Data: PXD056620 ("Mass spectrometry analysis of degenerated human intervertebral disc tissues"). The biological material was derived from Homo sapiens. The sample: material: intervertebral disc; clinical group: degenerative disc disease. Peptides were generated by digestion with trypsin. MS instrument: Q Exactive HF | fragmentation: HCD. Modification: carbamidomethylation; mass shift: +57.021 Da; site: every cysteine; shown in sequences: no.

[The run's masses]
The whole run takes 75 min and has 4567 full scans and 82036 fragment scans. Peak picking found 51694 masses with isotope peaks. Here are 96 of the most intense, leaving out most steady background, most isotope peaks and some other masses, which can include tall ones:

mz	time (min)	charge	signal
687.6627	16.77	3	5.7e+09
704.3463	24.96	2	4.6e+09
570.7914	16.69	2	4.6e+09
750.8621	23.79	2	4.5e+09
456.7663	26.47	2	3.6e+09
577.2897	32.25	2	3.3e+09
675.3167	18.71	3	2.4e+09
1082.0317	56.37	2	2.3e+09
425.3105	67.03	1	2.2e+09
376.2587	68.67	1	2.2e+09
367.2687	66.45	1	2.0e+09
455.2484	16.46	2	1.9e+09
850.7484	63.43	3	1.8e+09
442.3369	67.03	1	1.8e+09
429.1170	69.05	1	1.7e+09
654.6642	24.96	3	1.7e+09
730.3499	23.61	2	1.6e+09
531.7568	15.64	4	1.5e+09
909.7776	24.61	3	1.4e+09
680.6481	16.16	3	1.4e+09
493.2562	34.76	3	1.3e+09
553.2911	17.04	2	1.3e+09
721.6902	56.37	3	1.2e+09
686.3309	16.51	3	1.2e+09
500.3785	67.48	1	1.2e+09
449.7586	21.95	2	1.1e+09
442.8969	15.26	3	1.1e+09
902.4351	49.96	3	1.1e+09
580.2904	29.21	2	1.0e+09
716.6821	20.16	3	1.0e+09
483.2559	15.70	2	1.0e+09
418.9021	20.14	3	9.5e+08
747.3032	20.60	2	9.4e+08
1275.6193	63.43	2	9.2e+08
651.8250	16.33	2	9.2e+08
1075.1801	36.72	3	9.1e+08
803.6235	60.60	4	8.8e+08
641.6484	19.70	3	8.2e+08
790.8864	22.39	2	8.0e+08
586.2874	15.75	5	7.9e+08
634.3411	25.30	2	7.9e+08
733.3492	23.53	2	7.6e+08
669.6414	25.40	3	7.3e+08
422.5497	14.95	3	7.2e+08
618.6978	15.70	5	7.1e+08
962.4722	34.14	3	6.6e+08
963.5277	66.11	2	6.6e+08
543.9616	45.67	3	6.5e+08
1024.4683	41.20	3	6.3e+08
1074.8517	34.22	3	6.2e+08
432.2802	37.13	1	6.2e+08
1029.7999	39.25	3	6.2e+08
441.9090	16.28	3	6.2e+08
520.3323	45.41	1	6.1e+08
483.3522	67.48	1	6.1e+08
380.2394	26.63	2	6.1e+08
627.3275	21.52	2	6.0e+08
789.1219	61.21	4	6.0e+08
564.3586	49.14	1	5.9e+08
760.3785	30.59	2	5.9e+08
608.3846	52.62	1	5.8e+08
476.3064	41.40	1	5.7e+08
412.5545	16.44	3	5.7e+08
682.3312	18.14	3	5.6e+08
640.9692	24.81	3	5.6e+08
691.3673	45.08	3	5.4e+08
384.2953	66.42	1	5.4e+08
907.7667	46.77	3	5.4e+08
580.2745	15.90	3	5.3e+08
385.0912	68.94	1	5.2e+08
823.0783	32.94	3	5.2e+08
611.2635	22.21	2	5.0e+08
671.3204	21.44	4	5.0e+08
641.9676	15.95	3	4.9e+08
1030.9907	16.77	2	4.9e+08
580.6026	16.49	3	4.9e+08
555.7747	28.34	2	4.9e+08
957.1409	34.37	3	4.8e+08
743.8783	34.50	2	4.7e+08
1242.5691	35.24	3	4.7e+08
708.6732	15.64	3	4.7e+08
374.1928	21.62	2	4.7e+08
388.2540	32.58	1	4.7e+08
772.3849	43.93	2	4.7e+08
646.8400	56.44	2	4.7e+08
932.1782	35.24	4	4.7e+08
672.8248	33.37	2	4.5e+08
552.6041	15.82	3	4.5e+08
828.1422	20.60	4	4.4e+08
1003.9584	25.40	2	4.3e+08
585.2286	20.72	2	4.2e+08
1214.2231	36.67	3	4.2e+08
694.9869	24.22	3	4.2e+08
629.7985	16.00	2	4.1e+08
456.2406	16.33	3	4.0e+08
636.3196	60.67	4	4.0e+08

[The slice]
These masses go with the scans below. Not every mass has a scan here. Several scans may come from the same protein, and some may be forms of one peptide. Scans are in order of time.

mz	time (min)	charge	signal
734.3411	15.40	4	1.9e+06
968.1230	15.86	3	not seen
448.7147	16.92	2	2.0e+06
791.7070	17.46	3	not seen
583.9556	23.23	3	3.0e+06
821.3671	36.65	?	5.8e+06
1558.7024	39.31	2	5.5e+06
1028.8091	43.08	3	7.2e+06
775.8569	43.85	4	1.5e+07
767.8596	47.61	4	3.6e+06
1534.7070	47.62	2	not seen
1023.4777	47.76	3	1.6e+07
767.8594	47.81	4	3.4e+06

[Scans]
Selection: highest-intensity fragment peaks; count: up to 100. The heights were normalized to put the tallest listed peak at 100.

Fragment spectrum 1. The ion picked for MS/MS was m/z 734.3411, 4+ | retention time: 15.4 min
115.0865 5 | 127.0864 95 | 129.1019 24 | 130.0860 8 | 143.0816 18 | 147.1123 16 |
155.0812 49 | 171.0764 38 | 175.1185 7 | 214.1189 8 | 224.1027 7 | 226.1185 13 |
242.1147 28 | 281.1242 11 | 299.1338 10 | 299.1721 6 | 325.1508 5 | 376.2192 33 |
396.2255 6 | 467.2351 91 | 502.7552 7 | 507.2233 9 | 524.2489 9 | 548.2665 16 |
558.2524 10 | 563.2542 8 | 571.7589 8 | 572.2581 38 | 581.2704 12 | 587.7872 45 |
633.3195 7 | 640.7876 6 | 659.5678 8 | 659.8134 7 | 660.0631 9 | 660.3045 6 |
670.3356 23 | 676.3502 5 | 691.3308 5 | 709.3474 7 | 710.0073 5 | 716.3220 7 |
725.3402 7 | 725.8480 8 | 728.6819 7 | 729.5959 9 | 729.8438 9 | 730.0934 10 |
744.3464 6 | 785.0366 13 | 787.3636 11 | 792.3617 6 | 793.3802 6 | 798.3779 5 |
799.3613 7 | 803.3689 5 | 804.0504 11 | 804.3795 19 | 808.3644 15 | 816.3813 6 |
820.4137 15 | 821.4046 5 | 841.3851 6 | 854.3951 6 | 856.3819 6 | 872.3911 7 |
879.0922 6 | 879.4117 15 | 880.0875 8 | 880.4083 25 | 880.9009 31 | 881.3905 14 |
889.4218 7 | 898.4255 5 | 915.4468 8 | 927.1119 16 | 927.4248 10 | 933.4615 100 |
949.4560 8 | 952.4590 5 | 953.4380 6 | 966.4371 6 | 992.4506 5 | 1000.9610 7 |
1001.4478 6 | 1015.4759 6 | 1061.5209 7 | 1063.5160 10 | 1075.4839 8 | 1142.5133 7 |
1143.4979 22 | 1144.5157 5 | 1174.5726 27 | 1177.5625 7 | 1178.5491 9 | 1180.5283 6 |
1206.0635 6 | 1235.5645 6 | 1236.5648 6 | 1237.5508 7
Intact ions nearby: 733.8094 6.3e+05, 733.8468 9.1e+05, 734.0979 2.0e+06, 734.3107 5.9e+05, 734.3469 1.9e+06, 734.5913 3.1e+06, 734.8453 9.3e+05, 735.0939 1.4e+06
Interpretation: GPSGPQGP[Oxidation]GGPP[Oxidation]GP[Oxidation]KGNSGEP[Oxidation]GAP[Oxidation]GSKGDTGAK
Conf.: 65%
Source protein: Collagen alpha-1(I) chain (COL1A1, P02452), if the peptide is right
Matched peaks: 147.1123 y1 | 376.2192 y4 | 548.2665 y6 | 676.3502 y7 | 820.4137 y9 | 933.4615 y10 | 467.2351 y10^2 | 502.7552 y11^2 | 1061.5209 y12 | 1174.5726 y13 | 587.7872 y13^2 | 1015.4759 y22^2 | 728.6819 y24^3 | 1177.5625 y26^2 | 1206.0635 y27^2 | 804.3795 y27^3 | 879.4117 y29^3 | 898.4255 y30^3 | 927.4248 y31^3 | 155.0812 b2 | 242.1147 b3 | 299.1338 b4 | 524.2489 b6 | 581.2704 b7 | 808.3644 b10 | 1075.4839 b13 | 744.3464 b17^2 | 816.3813 b19^2 | 880.9009 b20^2 | 1001.4478 b23^2 | 129.1019 y1-18 | 130.0860 y1-17 | 915.4468 y10-18 | 224.1027 b3-18 | 281.1242 b4-18 | 507.2233 b6-17 | 563.2542 b7-18 | 872.3911 b20-17^2 | 992.4506 b23-18^2 | 127.0864 a2 | 214.1189 a3 | 729.8438 p-18^4 | 730.0934 p-17^4 | 143.0816 int. GP[Oxidation]-28 | 171.0764 int. GP[Oxidation] | 226.1185 int. PQ | 299.1721 int. GP[Oxidation]K | 325.1508 int. P[Oxidation]GGP | 558.2524 int. P[Oxidation]GSKGD

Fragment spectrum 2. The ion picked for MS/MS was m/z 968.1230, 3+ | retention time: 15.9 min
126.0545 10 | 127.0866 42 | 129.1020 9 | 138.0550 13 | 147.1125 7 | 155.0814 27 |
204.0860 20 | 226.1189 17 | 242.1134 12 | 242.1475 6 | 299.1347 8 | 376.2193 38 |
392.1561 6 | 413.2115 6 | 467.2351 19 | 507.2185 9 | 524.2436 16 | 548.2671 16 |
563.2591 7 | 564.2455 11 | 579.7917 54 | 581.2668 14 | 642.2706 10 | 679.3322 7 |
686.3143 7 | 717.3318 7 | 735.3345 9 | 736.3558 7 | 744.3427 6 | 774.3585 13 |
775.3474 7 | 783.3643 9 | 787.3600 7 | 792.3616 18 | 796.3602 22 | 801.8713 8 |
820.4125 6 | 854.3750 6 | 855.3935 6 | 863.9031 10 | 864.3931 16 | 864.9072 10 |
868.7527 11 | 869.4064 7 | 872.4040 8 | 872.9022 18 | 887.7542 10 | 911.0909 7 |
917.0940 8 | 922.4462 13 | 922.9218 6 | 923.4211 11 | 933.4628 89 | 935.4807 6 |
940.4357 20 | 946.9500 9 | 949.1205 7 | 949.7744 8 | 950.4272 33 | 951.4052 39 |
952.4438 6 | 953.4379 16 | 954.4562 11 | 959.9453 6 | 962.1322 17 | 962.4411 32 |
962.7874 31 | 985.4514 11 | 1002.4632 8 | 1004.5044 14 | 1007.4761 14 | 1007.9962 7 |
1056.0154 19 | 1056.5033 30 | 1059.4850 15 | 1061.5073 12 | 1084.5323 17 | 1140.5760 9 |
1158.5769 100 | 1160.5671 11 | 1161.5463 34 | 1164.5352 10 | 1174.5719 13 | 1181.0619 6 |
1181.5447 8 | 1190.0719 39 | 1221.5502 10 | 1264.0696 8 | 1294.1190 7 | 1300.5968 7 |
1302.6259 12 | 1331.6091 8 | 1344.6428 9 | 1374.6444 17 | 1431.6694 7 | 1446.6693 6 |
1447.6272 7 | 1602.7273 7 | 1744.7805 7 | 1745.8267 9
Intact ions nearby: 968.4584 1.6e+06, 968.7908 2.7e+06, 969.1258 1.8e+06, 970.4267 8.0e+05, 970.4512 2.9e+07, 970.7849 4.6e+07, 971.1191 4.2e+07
Interpretation: GPSGPQGPGGPP[Oxidation]GP[Oxidation]KGNSGEPGAP[Oxidation]GSKGDTGAK
Conf.: 75%
Source protein: Collagen alpha-1(I) chain (COL1A1, P02452), if the peptide is right
Matched peaks: 147.1125 y1 | 376.2193 y4 | 548.2671 y6 | 820.4125 y9 | 933.4628 y10 | 467.2351 y10^2 | 1004.5044 y11 | 1061.5073 y12 | 1158.5769 y13 | 579.7917 y13^2 | 1344.6428 y15 | 1431.6694 y16 | 1602.7273 y18 | 801.8713 y18^2 | 922.4462 y20^2 | 1007.4761 y22^2 | 1056.0154 y23^2 | 1161.5463 y26^2 | 1190.0719 y27^2 | 1302.6259 y29^2 | 887.7542 y30^3 | 1374.6444 y31^2 | 949.1205 y32^3 | 155.0814 b2 | 242.1134 b3 | 299.1347 b4 | 524.2436 b6 | 581.2668 b7 | 735.3345 b9 | 792.3616 b10 | 1002.4632 b12 | 1059.4850 b13 | 679.3322 b16^2 | 736.3558 b17^2 | 1744.7805 b20 | 872.9022 b20^2 | 985.4514 b23^2 | 1264.0696 b29^2 | 129.1020 y1-18 | 1140.5760 y13-18 | 1181.0619 y27-18^2 | 1181.5447 y27-17^2 | 1294.1190 y29-17^2 | 507.2185 b6-17 | 563.2591 b7-18 | 564.2455 b7-17 | 717.3318 b9-18 | 774.3585 b10-18 | 775.3474 b10-17 | 863.9031 b20-18^2 | 864.3931 b20-17^2 | 127.0866 a2 | 962.1322 p-18^3 | 962.4411 p-17^3 | 226.1189 int. PQ | 242.1475 int. P[Oxidation]K | 413.2115 int. P[Oxidation]KGN

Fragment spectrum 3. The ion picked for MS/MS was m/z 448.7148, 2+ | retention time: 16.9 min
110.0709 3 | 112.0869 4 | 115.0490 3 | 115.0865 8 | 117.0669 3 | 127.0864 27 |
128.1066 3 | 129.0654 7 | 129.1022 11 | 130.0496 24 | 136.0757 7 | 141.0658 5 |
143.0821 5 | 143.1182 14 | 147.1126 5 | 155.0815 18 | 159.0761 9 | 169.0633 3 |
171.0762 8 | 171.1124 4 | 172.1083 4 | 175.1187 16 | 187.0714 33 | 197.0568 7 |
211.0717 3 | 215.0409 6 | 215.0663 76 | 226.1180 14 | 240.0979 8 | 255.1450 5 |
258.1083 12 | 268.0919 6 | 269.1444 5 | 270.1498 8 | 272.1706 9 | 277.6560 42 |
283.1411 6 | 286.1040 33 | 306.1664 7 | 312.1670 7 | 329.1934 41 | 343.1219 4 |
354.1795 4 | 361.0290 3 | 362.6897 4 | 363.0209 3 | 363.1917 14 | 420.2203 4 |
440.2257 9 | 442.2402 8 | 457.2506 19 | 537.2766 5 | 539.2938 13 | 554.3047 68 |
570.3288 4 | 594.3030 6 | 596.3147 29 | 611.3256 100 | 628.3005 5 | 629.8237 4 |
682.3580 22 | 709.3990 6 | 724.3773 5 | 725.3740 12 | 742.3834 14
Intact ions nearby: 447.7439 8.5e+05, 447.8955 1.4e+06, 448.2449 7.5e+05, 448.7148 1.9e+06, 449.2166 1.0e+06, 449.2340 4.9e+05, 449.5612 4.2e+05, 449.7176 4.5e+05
Interpretation: [Formyl]-GEAGPQGPR
Conf.: 90%
Source protein: Collagen alpha-1(I) chain (COL1A1, P02452)
Matched peaks: 175.1187 y1 | 272.1706 y2 | 329.1934 y3 | 457.2506 y4 | 554.3047 y5 | 277.6560 y5^2 | 611.3256 y6 | 306.1664 y6^2 | 682.3580 y7 | 215.0663 b2 | 286.1040 b3 | 343.1219 b4 | 255.1450 y2-17 | 312.1670 y3-17 | 440.2257 y4-17 | 537.2766 y5-17 | 269.1444 y5-17^2 | 594.3030 y6-17 | 197.0568 b2-18 | 268.0919 b3-18 | 187.0714 a2 | 258.1083 a3 | 127.0864 int. GP-28 | 129.0654 int. AG | 155.0815 int. GP | 226.1180 int. PQ | 283.1411 int. GPQ | 354.1795 int. AGPQ | 112.0869 imm(R-17)

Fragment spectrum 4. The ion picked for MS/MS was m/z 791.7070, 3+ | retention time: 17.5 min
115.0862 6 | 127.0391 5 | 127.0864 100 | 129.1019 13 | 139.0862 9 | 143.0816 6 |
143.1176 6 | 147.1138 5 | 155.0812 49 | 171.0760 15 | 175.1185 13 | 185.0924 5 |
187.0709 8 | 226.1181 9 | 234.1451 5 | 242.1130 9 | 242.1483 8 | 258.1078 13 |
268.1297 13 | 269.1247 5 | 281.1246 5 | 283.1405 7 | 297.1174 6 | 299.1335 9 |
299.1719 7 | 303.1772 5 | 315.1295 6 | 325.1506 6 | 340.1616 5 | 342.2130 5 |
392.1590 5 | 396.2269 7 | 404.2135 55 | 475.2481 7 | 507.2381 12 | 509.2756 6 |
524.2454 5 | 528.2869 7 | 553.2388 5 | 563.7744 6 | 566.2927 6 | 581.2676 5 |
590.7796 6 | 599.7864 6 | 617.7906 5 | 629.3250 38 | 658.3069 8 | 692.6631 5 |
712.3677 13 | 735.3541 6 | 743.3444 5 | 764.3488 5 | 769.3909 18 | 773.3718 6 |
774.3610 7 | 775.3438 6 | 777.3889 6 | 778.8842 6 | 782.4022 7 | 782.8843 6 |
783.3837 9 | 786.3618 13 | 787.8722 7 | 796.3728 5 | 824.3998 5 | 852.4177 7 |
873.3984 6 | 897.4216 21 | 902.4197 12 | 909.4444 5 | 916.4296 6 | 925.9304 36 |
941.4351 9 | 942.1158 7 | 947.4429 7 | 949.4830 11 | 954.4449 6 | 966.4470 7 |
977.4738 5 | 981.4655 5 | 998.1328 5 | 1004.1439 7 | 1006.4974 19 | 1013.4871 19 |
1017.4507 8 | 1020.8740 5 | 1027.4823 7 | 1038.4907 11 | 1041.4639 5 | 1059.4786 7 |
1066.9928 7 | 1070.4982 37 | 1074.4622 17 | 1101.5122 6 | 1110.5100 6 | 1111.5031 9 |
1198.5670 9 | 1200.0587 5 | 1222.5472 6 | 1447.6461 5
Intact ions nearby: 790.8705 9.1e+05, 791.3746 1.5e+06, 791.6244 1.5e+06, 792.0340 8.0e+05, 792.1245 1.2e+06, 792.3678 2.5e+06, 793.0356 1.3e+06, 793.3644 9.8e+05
Interpretation: GPSGPQGP[Oxidation]GGPP[Oxidation]GPKGNSGEPGAP[Oxidation]GSK
Conf.: 30%
Source protein: Collagen alpha-1(I) chain (COL1A1, P02452), if the peptide is right
Matched peaks: 147.1138 y1 | 234.1451 y2 | 404.2135 y4 | 475.2481 y5 | 629.3250 y7 | 902.4197 y10 | 783.3837 y17^2 | 155.0812 b2 | 242.1130 b3 | 299.1335 b4 | 524.2454 b6 | 581.2676 b7 | 129.1019 y1-18 | 916.4296 y21-18^2 | 1101.5122 y25-17^2 | 281.1246 b4-18 | 127.0864 a2 | 226.1181 int. PGA | 258.1078 int. P[Oxidation]GS | 268.1297 int. GPP[Oxidation] | 283.1405 int. GPQ | 325.1506 int. P[Oxidation]GGP | 340.1616 int. GPQG | 396.2269 int. P[Oxidation]GPK

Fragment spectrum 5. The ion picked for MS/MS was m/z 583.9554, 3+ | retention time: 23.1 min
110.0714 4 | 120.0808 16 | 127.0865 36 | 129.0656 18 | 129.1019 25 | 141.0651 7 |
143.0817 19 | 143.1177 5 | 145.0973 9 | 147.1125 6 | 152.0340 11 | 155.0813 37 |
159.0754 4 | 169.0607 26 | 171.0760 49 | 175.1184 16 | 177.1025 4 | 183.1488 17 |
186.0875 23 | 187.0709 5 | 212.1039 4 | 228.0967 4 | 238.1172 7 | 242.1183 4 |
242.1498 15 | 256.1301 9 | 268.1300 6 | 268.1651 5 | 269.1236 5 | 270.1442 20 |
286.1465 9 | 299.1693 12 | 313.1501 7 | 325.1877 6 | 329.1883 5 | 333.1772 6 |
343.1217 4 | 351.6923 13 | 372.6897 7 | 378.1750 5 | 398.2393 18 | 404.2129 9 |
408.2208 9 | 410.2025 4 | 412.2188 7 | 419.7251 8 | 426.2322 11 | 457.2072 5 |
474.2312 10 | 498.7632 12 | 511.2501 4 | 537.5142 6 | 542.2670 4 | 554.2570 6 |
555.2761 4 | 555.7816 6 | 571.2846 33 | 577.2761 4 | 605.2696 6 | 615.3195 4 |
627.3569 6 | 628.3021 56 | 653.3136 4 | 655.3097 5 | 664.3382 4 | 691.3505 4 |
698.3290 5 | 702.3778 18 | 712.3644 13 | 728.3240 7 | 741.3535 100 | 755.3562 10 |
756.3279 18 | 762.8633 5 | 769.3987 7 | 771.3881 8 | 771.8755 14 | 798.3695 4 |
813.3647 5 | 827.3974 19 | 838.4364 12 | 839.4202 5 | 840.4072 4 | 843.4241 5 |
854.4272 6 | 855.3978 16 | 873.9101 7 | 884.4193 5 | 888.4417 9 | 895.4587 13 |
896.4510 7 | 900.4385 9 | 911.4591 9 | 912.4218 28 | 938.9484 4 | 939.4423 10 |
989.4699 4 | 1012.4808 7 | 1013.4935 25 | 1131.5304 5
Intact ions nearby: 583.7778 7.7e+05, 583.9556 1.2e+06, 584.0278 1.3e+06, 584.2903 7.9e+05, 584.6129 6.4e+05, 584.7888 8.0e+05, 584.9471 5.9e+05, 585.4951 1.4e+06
Interpretation: GARGEP[Oxidation]GP[Oxidation]TGLPGPP[Oxidation]GER
Conf.: 40%
Not ruled out: GARGEP[Oxidation]GPTGLP[Oxidation]GPP[Oxidation]GER (confidence 30%)
Localization is not certain.
Source protein: Collagen alpha-1(I) chain (COL1A1, P02452), if the peptide is right
Matched peaks for the first candidate: 175.1184 y1 | 474.2312 y4 | 571.2846 y5 | 286.1465 y5^2 | 628.3021 y6 | 838.4364 y8 | 419.7251 y8^2 | 895.4587 y9 | 498.7632 y10^2 | 555.2761 y11^2 | 129.0656 b2 | 855.3978 b9 | 912.4218 b10 | 457.2072 y4-17 | 554.2570 y5-17 | 827.3974 a9 | 884.4193 a10 | 268.1300 int. GPP[Oxidation] | 268.1651 int. GLP | 325.1877 int. GLPG

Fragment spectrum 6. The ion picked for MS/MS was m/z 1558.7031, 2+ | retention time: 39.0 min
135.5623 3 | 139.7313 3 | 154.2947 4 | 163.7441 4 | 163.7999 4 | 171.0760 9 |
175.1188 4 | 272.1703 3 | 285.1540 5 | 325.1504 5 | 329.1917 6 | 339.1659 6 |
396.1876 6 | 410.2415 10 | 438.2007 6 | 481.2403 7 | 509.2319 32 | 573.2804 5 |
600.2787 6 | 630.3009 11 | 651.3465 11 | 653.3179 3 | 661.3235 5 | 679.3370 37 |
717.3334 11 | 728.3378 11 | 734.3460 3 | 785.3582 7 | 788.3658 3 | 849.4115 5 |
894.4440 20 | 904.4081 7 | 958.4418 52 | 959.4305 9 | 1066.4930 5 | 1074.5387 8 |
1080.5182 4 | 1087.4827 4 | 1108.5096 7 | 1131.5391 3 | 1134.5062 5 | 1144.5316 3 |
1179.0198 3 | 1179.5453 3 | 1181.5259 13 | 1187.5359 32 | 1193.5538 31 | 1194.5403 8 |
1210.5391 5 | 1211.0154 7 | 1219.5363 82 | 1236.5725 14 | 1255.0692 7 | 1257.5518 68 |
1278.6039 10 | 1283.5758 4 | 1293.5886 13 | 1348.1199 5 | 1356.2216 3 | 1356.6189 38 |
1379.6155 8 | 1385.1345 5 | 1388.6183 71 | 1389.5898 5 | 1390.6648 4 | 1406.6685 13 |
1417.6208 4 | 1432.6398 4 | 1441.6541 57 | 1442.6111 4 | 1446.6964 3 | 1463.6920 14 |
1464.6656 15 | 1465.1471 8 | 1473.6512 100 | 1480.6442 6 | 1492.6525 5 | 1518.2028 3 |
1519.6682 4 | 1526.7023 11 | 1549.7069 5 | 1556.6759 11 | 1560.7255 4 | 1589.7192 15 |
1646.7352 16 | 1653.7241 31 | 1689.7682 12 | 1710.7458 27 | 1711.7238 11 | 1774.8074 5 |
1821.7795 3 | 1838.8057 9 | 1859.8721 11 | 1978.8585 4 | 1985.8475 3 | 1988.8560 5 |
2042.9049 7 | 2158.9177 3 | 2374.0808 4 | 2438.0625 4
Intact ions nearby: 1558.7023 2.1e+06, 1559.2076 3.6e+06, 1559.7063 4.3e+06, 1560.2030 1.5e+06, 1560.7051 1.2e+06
Interpretation: GLP[Oxidation]GPP[Oxidation]GAP[Oxidation]GPQGFQGPP[Oxidation]GEP[Oxidation]GEP[Oxidation]GASGPM[Oxidation]GPR
Conf.: 70%
Not ruled out: GLP[Oxidation]GP[Oxidation]PGAP[Oxidation]GPQGFQGPP[Oxidation]GEP[Oxidation]GEP[Oxidation]GASGPM[Oxidation]GPR (confidence 5%)
Localization is not certain.
Source protein: Collagen alpha-1(I) chain (COL1A1, P02452), if the peptide is right
Matched peaks for the first candidate: 175.1188 y1 | 272.1703 y2 | 329.1917 y3 | 573.2804 y5 | 630.3009 y6 | 717.3334 y7 | 788.3658 y8 | 958.4418 y10 | 1087.4827 y11 | 1257.5518 y13 | 1556.6759 y16 | 1653.7241 y17 | 1710.7458 y18 | 1838.8057 y19 | 1985.8475 y20 | 2042.9049 y21 | 1134.5062 y23^2 | 2438.0625 y25 | 1219.5363 y25^2 | 1255.0692 y26^2 | 1283.5758 y27^2 | 1388.6183 y29^2 | 1473.6512 y31^2 | 679.3370 b8 | 849.4115 b10 | 1074.5387 b12 | 1131.5391 b13 | 1278.6039 b14 | 1406.6685 b15 | 1463.6920 b16 | 1560.7255 b17 | 1859.8721 b20 | 894.4440 y10-64 | 1193.5538 y13-64 | 1589.7192 y17-64 | 1646.7352 y18-64 | 1774.8074 y19-64 | 1821.7795 y19-17 | 2374.0808 y25-64 | 1187.5359 y25-64^2 | 1210.5391 y25-18^2 | 1211.0154 y25-17^2 | 1356.6189 y29-64^2 | 1379.6155 y29-18^2 | 1441.6541 y31-64^2 | 1464.6656 y31-18^2 | 1465.1471 y31-17^2 | 661.3235 b8-18 | 651.3465 a8 | 1526.7023 p-64^2 | 1549.7069 p-18^2 | 171.0760 int. P[Oxidation]G | 325.1504 int. GPP[Oxidation]G | 339.1659 int. PP[Oxidation]GA | 396.1876 int. P[Oxidation]GPQ | 438.2007 int. P[Oxidation]GPP[Oxidation]G | 509.2319 int. P[Oxidation]GPP[Oxidation]GA | 600.2787 int. P[Oxidation]GPQGF

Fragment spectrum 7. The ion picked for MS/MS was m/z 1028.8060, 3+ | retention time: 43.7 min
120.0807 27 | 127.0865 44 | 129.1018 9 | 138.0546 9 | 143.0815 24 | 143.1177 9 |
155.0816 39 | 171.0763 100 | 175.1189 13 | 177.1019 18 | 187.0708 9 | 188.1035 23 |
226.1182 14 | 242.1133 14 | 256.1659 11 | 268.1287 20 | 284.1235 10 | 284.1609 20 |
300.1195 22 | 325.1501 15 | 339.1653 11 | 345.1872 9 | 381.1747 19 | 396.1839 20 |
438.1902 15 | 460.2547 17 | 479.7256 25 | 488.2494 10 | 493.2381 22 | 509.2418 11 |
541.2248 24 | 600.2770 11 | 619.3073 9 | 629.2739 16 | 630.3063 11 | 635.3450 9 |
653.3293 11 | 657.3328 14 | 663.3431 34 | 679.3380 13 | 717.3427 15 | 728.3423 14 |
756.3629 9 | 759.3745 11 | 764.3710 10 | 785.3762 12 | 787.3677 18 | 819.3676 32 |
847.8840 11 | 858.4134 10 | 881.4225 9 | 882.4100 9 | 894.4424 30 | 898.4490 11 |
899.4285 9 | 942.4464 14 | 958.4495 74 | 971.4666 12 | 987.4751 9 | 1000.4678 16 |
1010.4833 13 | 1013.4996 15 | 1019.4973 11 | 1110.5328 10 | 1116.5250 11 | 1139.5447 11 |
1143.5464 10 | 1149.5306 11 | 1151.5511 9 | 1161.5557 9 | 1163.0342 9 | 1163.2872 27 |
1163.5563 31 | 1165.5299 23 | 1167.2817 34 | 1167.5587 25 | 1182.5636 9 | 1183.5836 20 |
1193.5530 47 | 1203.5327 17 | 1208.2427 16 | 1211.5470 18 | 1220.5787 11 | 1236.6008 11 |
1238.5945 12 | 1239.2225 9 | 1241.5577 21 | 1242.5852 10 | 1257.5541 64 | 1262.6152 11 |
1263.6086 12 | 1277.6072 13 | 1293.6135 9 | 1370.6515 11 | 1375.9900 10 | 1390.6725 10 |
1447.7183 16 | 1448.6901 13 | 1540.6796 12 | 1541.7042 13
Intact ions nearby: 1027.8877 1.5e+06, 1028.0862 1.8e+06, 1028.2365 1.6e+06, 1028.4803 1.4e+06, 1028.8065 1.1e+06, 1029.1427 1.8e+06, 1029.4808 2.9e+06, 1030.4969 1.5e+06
Interpretation: GLP[Oxidation]GPPGAP[Oxidation]GPQGFQGPPGEP[Oxidation]GEP[Oxidation]GASGPMGP[Oxidation]R
Conf.: 25%
Not ruled out: GLP[Oxidation]GPP[Oxidation]GAPGPQGFQGPPGEP[Oxidation]GEP[Oxidation]GASGPMGP[Oxidation]R (confidence 10%)
Localization is not certain.
Source protein: Collagen alpha-1(I) chain (COL1A1, P02452), if the peptide is right
Matched peaks for the first candidate: 175.1189 y1 | 345.1872 y3 | 630.3063 y6 | 717.3427 y7 | 958.4495 y10 | 479.7256 y10^2 | 1257.5541 y13 | 629.2739 y13^2 | 1540.6796 y16 | 819.3676 y17^2 | 847.8840 y18^2 | 1211.5470 y25^2 | 284.1609 b3 | 663.3431 b8 | 1262.6152 b14 | 1390.6725 b15 | 1447.7183 b16 | 143.1177 a2 | 256.1659 a3 | 226.1182 int. PGA | 242.1133 int. GAP[Oxidation] | 268.1287 int. P[Oxidation]GP | 284.1235 int. PGE | 300.1195 int. GEP[Oxidation] | 339.1653 int. PGAP[Oxidation] | 493.2381 int. P[Oxidation]GPPGA | 541.2248 int. P[Oxidation]GEP[Oxidation]GA | 600.2770 int. P[Oxidation]GPQGF | 120.0807 imm(F) | 1263.6086 b14 iso1

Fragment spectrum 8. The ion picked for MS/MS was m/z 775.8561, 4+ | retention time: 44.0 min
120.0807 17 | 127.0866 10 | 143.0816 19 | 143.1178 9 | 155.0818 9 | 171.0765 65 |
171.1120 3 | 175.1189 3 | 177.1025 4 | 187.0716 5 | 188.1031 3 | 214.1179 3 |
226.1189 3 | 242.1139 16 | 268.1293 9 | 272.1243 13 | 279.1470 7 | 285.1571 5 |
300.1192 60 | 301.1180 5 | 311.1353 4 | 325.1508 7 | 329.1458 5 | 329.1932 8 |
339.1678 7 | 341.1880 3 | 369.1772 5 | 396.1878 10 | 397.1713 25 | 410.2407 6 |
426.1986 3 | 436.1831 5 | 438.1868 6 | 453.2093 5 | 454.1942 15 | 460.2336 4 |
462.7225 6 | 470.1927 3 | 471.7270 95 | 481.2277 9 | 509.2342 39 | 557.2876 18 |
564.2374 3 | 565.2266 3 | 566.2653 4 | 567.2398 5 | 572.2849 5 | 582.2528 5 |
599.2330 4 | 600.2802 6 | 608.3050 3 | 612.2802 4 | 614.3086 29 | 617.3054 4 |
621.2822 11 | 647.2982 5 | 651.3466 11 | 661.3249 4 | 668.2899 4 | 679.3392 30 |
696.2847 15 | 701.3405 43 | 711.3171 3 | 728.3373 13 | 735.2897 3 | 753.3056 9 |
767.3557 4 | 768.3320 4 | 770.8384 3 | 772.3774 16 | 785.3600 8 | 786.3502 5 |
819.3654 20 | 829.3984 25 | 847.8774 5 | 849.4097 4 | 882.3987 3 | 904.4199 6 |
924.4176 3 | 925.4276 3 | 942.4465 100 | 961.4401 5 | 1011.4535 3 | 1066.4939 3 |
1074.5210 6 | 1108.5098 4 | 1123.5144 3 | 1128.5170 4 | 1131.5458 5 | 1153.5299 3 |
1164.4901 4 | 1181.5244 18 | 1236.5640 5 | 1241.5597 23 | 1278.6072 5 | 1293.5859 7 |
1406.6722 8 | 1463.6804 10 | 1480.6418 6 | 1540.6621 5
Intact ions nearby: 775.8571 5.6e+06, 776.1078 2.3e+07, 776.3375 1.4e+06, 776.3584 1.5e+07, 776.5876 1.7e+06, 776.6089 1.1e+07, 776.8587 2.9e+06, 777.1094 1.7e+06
Interpretation: GLP[Oxidation]GPP[Oxidation]GAP[Oxidation]GPQGFQGPP[Oxidation]GEP[Oxidation]GEP[Oxidation]GASGPMGPR
Conf.: 70%
Source protein: Collagen alpha-1(I) chain (COL1A1, P02452), if the peptide is right
Matched peaks: 175.1189 y1 | 329.1932 y3 | 460.2336 y4 | 557.2876 y5 | 279.1470 y5^2 | 614.3086 y6 | 701.3405 y7 | 772.3774 y8 | 829.3984 y9 | 942.4465 y10 | 471.7270 y10^2 | 1128.5170 y12 | 1241.5597 y13 | 621.2822 y13^2 | 1540.6621 y16 | 770.8384 y16^2 | 819.3654 y17^2 | 847.8774 y18^2 | 171.1120 b2 | 608.3050 b7 | 679.3392 b8 | 849.4097 b10 | 1074.5210 b12 | 1131.5458 b13 | 1278.6072 b14 | 1406.6722 b15 | 1463.6804 b16 | 925.4276 y10-17 | 462.7225 y10-18^2 | 612.2802 y13-18^2 | 661.3249 b8-18 | 143.1178 a2 | 651.3466 a8 | 127.0866 int. GP-28 | 143.0816 int. P[Oxidation]G-28 | 155.0818 int. GP | 171.0765 int. P[Oxidation]G | 187.0716 int. GE | 226.1189 int. PQ | 242.1139 int. P[Oxidation]GA | 268.1293 int. P[Oxidation]GP | 300.1192 int. P[Oxidation]GE | 325.1508 int. GPP[Oxidation]G | 329.1458 int. P[Oxidation]GAS | 339.1678 int. PP[Oxidation]GA | 396.1878 int. P[Oxidation]GPQ | 397.1713 int. PP[Oxidation]GE | 453.2093 int. P[Oxidation]GPQG | 509.2342 int. P[Oxidation]GPP[Oxidation]GA | 567.2398 int. PP[Oxidation]GEP[Oxidation]G | 599.2330 int. P[Oxidation]GEP[Oxidation]GE | 600.2802 int. P[Oxidation]GPQGF | 120.0807 imm(F)

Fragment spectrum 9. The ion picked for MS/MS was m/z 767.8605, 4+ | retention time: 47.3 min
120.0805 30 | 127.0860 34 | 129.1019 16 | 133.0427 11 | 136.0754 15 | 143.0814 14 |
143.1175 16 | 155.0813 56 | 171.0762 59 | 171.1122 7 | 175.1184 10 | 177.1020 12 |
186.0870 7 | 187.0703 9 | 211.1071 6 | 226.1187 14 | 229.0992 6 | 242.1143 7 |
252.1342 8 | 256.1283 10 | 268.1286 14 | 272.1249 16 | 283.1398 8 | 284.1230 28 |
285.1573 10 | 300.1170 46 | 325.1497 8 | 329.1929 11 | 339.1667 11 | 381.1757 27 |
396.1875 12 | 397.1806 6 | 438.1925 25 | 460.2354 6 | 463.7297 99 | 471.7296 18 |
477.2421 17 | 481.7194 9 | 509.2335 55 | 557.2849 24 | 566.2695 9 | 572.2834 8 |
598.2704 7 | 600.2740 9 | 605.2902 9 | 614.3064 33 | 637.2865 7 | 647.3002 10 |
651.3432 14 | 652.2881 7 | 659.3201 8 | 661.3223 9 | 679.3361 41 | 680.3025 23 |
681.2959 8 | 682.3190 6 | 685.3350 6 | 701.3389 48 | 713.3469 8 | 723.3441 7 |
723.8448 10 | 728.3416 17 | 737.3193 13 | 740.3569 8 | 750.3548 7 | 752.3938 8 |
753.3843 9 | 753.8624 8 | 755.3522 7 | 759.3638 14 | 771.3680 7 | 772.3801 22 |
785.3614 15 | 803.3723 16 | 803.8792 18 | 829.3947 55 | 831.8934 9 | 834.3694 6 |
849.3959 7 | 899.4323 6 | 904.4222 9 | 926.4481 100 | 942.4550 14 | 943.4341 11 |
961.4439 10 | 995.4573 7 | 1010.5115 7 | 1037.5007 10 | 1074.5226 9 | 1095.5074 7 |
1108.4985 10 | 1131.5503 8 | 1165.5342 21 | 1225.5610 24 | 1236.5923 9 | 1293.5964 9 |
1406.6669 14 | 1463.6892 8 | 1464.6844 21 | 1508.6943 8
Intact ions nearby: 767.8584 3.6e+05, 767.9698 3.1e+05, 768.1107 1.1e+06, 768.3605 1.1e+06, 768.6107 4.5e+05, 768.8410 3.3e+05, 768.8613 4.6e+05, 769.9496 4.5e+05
Interpretation: GLP[Oxidation]GPP[Oxidation]GAP[Oxidation]GPQGFQGPPGEP[Oxidation]GEPGASGPMGPR
Conf.: 65%
Source protein: Collagen alpha-1(I) chain (COL1A1, P02452), if the peptide is right
Matched peaks: 175.1184 y1 | 329.1929 y3 | 460.2354 y4 | 557.2849 y5 | 614.3064 y6 | 701.3389 y7 | 772.3801 y8 | 829.3947 y9 | 926.4481 y10 | 463.7297 y10^2 | 1225.5610 y13 | 1508.6943 y16 | 803.3723 y17^2 | 171.1122 b2 | 679.3361 b8 | 849.3959 b10 | 1074.5226 b12 | 1131.5503 b13 | 1406.6669 b15 | 1463.6892 b16 | 755.3522 y8-17 | 661.3223 b8-18 | 143.1175 a2 | 651.3432 a8 | 226.1187 int. PGA | 242.1143 int. P[Oxidation]GA | 252.1342 int. GPP | 268.1286 int. P[Oxidation]GP | 283.1398 int. GPQ | 284.1230 int. PGE | 300.1170 int. GEP[Oxidation] | 325.1497 int. GPP[Oxidation]G | 339.1667 int. PP[Oxidation]GA | 381.1757 int. P[Oxidation]GPP[Oxidation] | 396.1875 int. P[Oxidation]GPQ | 509.2335 int. P[Oxidation]GPP[Oxidation]GA | 600.2740 int. P[Oxidation]GPQGF | 120.0805 imm(F) | 803.8792 y17^2 iso1

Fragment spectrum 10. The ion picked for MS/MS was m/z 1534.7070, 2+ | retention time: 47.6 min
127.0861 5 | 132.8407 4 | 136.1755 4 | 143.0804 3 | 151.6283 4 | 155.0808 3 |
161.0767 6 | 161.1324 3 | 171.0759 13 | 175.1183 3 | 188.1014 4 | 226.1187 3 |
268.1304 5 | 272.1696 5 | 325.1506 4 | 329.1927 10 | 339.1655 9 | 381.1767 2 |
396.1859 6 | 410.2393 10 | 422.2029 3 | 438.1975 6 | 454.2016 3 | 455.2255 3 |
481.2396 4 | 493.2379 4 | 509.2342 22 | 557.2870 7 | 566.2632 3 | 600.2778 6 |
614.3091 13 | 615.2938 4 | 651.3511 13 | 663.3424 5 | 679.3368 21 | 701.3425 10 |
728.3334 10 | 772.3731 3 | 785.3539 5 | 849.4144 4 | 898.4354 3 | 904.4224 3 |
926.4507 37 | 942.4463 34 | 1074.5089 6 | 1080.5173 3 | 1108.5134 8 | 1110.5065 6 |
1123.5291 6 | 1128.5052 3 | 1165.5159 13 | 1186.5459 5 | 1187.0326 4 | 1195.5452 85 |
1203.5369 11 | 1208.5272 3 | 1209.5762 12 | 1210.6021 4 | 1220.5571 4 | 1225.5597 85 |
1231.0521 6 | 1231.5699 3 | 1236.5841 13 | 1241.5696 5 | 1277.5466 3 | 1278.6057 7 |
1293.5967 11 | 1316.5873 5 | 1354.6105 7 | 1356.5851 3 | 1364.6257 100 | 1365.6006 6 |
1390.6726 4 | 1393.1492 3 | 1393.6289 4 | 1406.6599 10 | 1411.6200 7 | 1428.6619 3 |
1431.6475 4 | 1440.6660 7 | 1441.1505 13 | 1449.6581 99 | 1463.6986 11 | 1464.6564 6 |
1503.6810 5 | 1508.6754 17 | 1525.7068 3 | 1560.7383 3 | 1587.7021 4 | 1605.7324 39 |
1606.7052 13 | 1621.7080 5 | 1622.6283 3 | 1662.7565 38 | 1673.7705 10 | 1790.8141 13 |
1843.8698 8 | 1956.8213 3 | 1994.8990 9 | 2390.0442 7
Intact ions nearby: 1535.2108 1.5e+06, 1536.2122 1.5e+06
Interpretation: GLP[Oxidation]GPP[Oxidation]GAP[Oxidation]GPQGFQGPPGEPGEP[Oxidation]GASGPMGPR
Conf.: 65%
Not ruled out: GLP[Oxidation]GP[Oxidation]PGAP[Oxidation]GPQGFQGPPGEPGEP[Oxidation]GASGPMGPR (confidence 5%)
Localization is not certain.
Source protein: Collagen alpha-1(I) chain (COL1A1, P02452), if the peptide is right
Matched peaks for the first candidate: 175.1183 y1 | 272.1696 y2 | 329.1927 y3 | 557.2870 y5 | 614.3091 y6 | 701.3425 y7 | 772.3731 y8 | 942.4463 y10 | 1128.5052 y12 | 1225.5597 y13 | 1354.6105 y14 | 1411.6200 y15 | 1508.6754 y16 | 1605.7324 y17 | 1662.7565 y18 | 1790.8141 y19 | 1994.8990 y21 | 1110.5065 y23^2 | 2390.0442 y25 | 1195.5452 y25^2 | 1231.0521 y26^2 | 1364.6257 y29^2 | 1393.1492 y30^2 | 1449.6581 y31^2 | 679.3368 b8 | 849.4144 b10 | 1074.5089 b12 | 1278.6057 b14 | 1406.6599 b15 | 1463.6986 b16 | 1560.7383 b17 | 1843.8698 b20 | 1208.5272 y13-17 | 1393.6289 y15-18 | 1587.7021 y17-18 | 1186.5459 y25-18^2 | 1187.0326 y25-17^2 | 1440.6660 y31-18^2 | 1441.1505 y31-17^2 | 1525.7068 p-18^2 | 127.0861 int. GP-28 | 143.0804 int. P[Oxidation]G-28 | 155.0808 int. GP | 171.0759 int. P[Oxidation]G | 226.1187 int. PQ | 268.1304 int. P[Oxidation]GP | 325.1506 int. GPP[Oxidation]G | 339.1655 int. PP[Oxidation]GA | 381.1767 int. P[Oxidation]GPP[Oxidation] | 396.1859 int. P[Oxidation]GPQ | 438.1975 int. P[Oxidation]GPP[Oxidation]G | 509.2342 int. P[Oxidation]GPP[Oxidation]GA | 600.2778 int. P[Oxidation]GPQGF

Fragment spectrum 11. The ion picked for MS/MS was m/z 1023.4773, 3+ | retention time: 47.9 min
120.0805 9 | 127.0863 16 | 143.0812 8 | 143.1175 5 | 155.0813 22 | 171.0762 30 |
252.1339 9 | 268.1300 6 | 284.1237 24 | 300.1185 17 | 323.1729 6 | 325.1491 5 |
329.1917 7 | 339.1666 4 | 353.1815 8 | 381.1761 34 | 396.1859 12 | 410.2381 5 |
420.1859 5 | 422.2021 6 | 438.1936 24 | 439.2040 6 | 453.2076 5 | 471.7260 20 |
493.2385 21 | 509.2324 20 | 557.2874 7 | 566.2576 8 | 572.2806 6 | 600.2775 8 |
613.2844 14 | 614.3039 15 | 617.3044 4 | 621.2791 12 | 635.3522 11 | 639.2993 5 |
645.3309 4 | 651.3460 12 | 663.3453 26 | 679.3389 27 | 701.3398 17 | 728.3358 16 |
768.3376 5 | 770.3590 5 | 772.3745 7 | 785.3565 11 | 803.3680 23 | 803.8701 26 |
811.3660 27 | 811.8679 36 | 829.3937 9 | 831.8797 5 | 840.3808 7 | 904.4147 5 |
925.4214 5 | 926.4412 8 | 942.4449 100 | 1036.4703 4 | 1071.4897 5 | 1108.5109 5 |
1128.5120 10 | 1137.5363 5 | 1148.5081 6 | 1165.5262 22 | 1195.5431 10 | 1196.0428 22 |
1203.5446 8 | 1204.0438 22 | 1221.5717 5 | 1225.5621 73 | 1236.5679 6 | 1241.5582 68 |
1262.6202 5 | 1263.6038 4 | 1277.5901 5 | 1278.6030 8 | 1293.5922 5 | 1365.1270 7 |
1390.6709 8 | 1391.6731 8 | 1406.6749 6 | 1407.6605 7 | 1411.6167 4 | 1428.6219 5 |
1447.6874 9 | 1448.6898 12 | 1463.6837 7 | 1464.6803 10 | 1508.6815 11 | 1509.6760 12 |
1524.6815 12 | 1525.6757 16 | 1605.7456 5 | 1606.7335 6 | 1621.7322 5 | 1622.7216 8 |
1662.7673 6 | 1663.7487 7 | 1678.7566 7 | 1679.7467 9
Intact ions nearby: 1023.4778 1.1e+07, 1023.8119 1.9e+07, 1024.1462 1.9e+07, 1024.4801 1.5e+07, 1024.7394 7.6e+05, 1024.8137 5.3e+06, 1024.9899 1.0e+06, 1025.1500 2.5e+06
Interpretation: GLP[Oxidation]GPPGAP[Oxidation]GPQGFQGPP[Oxidation]GEPGEP[Oxidation]GASGPMGPR
Conf.: 60%
Not ruled out: GLP[Oxidation]GPP[Oxidation]GAPGPQGFQGPP[Oxidation]GEPGEP[Oxidation]GASGPMGPR (confidence 5%)
Localization is not certain.
Source protein: Collagen alpha-1(I) chain (COL1A1, P02452), if the peptide is right
Matched peaks for the first candidate: 329.1917 y3 | 557.2874 y5 | 614.3039 y6 | 701.3398 y7 | 772.3745 y8 | 829.3937 y9 | 942.4449 y10 | 471.7260 y10^2 | 1071.4897 y11 | 1128.5120 y12 | 1225.5621 y13 | 613.2844 y13^2 | 1411.6167 y15 | 1524.6815 y16 | 1621.7322 y17 | 811.3660 y17^2 | 1678.7566 y18 | 1203.5446 y25^2 | 663.3453 b8 | 1262.6202 b14 | 1390.6709 b15 | 1447.6874 b16 | 925.4214 y10-17 | 323.1729 b4-18 | 645.3309 b8-18 | 143.1175 a2 | 635.3522 a8 | 252.1339 int. GPP | 268.1300 int. P[Oxidation]GP | 284.1237 int. GEP | 300.1185 int. P[Oxidation]GE | 325.1491 int. GPP[Oxidation]G | 339.1666 int. PGAP[Oxidation] | 396.1859 int. P[Oxidation]GPQ | 422.2021 int. P[Oxidation]GPPG | 453.2076 int. P[Oxidation]GPQG | 493.2385 int. P[Oxidation]GPPGA | 600.2775 int. P[Oxidation]GPQGF | 120.0805 imm(F) | 811.8679 y17^2 iso1 | 1204.0438 y25^2 iso1 | 1391.6731 b15 iso1 | 1448.6898 b16 iso1 | 1525.6757 y16 iso1 | 1622.7216 y17 iso1 | 1679.7467 y18 iso1

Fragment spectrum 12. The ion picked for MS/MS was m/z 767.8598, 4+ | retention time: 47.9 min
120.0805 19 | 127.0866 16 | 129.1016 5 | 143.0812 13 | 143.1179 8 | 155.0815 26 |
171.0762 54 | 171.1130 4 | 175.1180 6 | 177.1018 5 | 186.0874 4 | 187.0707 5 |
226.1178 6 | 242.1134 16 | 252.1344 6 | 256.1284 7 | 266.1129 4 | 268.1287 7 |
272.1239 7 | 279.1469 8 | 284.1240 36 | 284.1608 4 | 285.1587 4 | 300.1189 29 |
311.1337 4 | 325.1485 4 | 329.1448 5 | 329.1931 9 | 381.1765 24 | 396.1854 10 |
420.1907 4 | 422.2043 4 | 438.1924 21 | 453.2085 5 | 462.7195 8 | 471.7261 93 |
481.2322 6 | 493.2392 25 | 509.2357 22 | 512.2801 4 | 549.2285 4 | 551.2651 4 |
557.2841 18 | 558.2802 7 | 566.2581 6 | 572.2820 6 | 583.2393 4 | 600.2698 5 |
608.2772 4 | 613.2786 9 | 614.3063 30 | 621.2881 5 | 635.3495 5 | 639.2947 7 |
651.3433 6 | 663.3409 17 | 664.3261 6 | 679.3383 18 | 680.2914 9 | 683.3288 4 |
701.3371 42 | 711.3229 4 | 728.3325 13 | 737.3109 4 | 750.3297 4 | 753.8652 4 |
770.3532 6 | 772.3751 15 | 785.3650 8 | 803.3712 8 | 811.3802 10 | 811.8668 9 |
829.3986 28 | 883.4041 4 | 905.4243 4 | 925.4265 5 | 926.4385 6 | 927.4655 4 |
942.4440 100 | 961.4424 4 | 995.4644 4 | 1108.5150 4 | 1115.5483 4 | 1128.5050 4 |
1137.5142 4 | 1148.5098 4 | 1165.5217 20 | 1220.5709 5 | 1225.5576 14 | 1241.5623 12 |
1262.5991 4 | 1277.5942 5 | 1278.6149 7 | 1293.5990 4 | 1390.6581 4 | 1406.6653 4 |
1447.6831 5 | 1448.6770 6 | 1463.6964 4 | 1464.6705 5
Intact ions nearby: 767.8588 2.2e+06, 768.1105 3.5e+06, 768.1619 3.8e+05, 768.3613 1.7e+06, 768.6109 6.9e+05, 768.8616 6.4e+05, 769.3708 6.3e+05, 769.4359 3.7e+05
Interpretation: GLP[Oxidation]GP[Oxidation]PGAP[Oxidation]GPQGFQGPPGEPGEP[Oxidation]GASGPMGPR
Conf.: 25%
Not ruled out: GLP[Oxidation]GP[Oxidation]PGAPGPQGFQGPP[Oxidation]GEPGEP[Oxidation]GASGPMGPR (confidence 15%); GLP[Oxidation]GPP[Oxidation]GAPGPQGFQGP[Oxidation]PGEPGEP[Oxidation]GASGPMGPR (confidence 15%); GLP[Oxidation]GPPGAP[Oxidation]GPQGFQGP[Oxidation]PGEPGEP[Oxidation]GASGPMGPR (confidence 10%)
Localization is not certain.
Source protein: Collagen alpha-1(I) chain (COL1A1, P02452), if the peptide is right
Matched peaks for the first candidate: 175.1180 y1 | 329.1931 y3 | 557.2841 y5 | 279.1469 y5^2 | 614.3063 y6 | 701.3371 y7 | 772.3751 y8 | 829.3986 y9 | 942.4440 y10 | 471.7261 y10^2 | 1128.5050 y12 | 1225.5576 y13 | 613.2786 y13^2 | 803.3712 y17^2 | 171.1130 b2 | 284.1608 b3 | 679.3383 b8 | 1278.6149 b14 | 1406.6653 b15 | 1463.6964 b16 | 683.3288 y7-18 | 811.3802 y9-18 | 925.4265 y10-17 | 462.7195 y10-18^2 | 143.1179 a2 | 651.3433 a8 | 127.0866 int. PG-28 | 143.0812 int. P[Oxidation]G-28 | 155.0815 int. PG | 171.0762 int. P[Oxidation]G | 186.0874 int. QG | 187.0707 int. GE | 226.1178 int. PQ | 242.1134 int. GAP[Oxidation] | 252.1344 int. GPP | 268.1287 int. GP[Oxidation]P | 284.1240 int. P[Oxidation]GP[Oxidation] | 300.1189 int. GEP[Oxidation] | 325.1485 int. GP[Oxidation]PG | 329.1448 int. P[Oxidation]GAS | 381.1765 int. P[Oxidation]GP[Oxidation]P | 396.1854 int. P[Oxidation]GPQ | 453.2085 int. P[Oxidation]GPQG | 493.2392 int. PGAP[Oxidation]GP | 509.2357 int. P[Oxidation]GP[Oxidation]PGA | 120.0805 imm(F)

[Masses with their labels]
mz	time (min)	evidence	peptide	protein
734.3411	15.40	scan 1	GPSGPQGP[Oxidation]GGPP[Oxidation]GP[Oxidation]KGNSGEP[Oxidation]GAP[Oxidation]GSKGDTGAK (uncertain)	COL1A1, if the peptide is right
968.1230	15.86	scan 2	GPSGPQGPGGPP[Oxidation]GP[Oxidation]KGNSGEPGAP[Oxidation]GSKGDTGAK (uncertain)	COL1A1, if the peptide is right
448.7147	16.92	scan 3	[Formyl]-GEAGPQGPR	COL1A1
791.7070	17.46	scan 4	GPSGPQGP[Oxidation]GGPP[Oxidation]GPKGNSGEPGAP[Oxidation]GSK (only a guess)	COL1A1, if the peptide is right
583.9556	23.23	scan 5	GARGEP[Oxidation]GP[Oxidation]TGLPGPP[Oxidation]GER (only a guess)	COL1A1, if the peptide is right
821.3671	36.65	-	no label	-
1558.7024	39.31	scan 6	GLP[Oxidation]GPP[Oxidation]GAP[Oxidation]GPQGFQGPP[Oxidation]GEP[Oxidation]GEP[Oxidation]GASGPM[Oxidation]GPR (uncertain)	COL1A1, if the peptide is right
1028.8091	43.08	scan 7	GLP[Oxidation]GPPGAP[Oxidation]GPQGFQGPPGEP[Oxidation]GEP[Oxidation]GASGPMGP[Oxidation]R (only a guess)	COL1A1, if the peptide is right
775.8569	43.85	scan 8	GLP[Oxidation]GPP[Oxidation]GAP[Oxidation]GPQGFQGPP[Oxidation]GEP[Oxidation]GEP[Oxidation]GASGPMGPR (uncertain)	COL1A1, if the peptide is right
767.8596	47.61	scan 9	GLP[Oxidation]GPP[Oxidation]GAP[Oxidation]GPQGFQGPPGEP[Oxidation]GEPGASGPMGPR (uncertain)	COL1A1, if the peptide is right
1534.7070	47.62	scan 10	GLP[Oxidation]GPP[Oxidation]GAP[Oxidation]GPQGFQGPPGEPGEP[Oxidation]GASGPMGPR (uncertain)	COL1A1, if the peptide is right
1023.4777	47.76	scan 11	GLP[Oxidation]GPPGAP[Oxidation]GPQGFQGPP[Oxidation]GEPGEP[Oxidation]GASGPMGPR (uncertain)	COL1A1, if the peptide is right
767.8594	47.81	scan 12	GLP[Oxidation]GP[Oxidation]PGAP[Oxidation]GPQGFQGPPGEPGEP[Oxidation]GASGPMGPR (only a guess)	COL1A1, if the peptide is right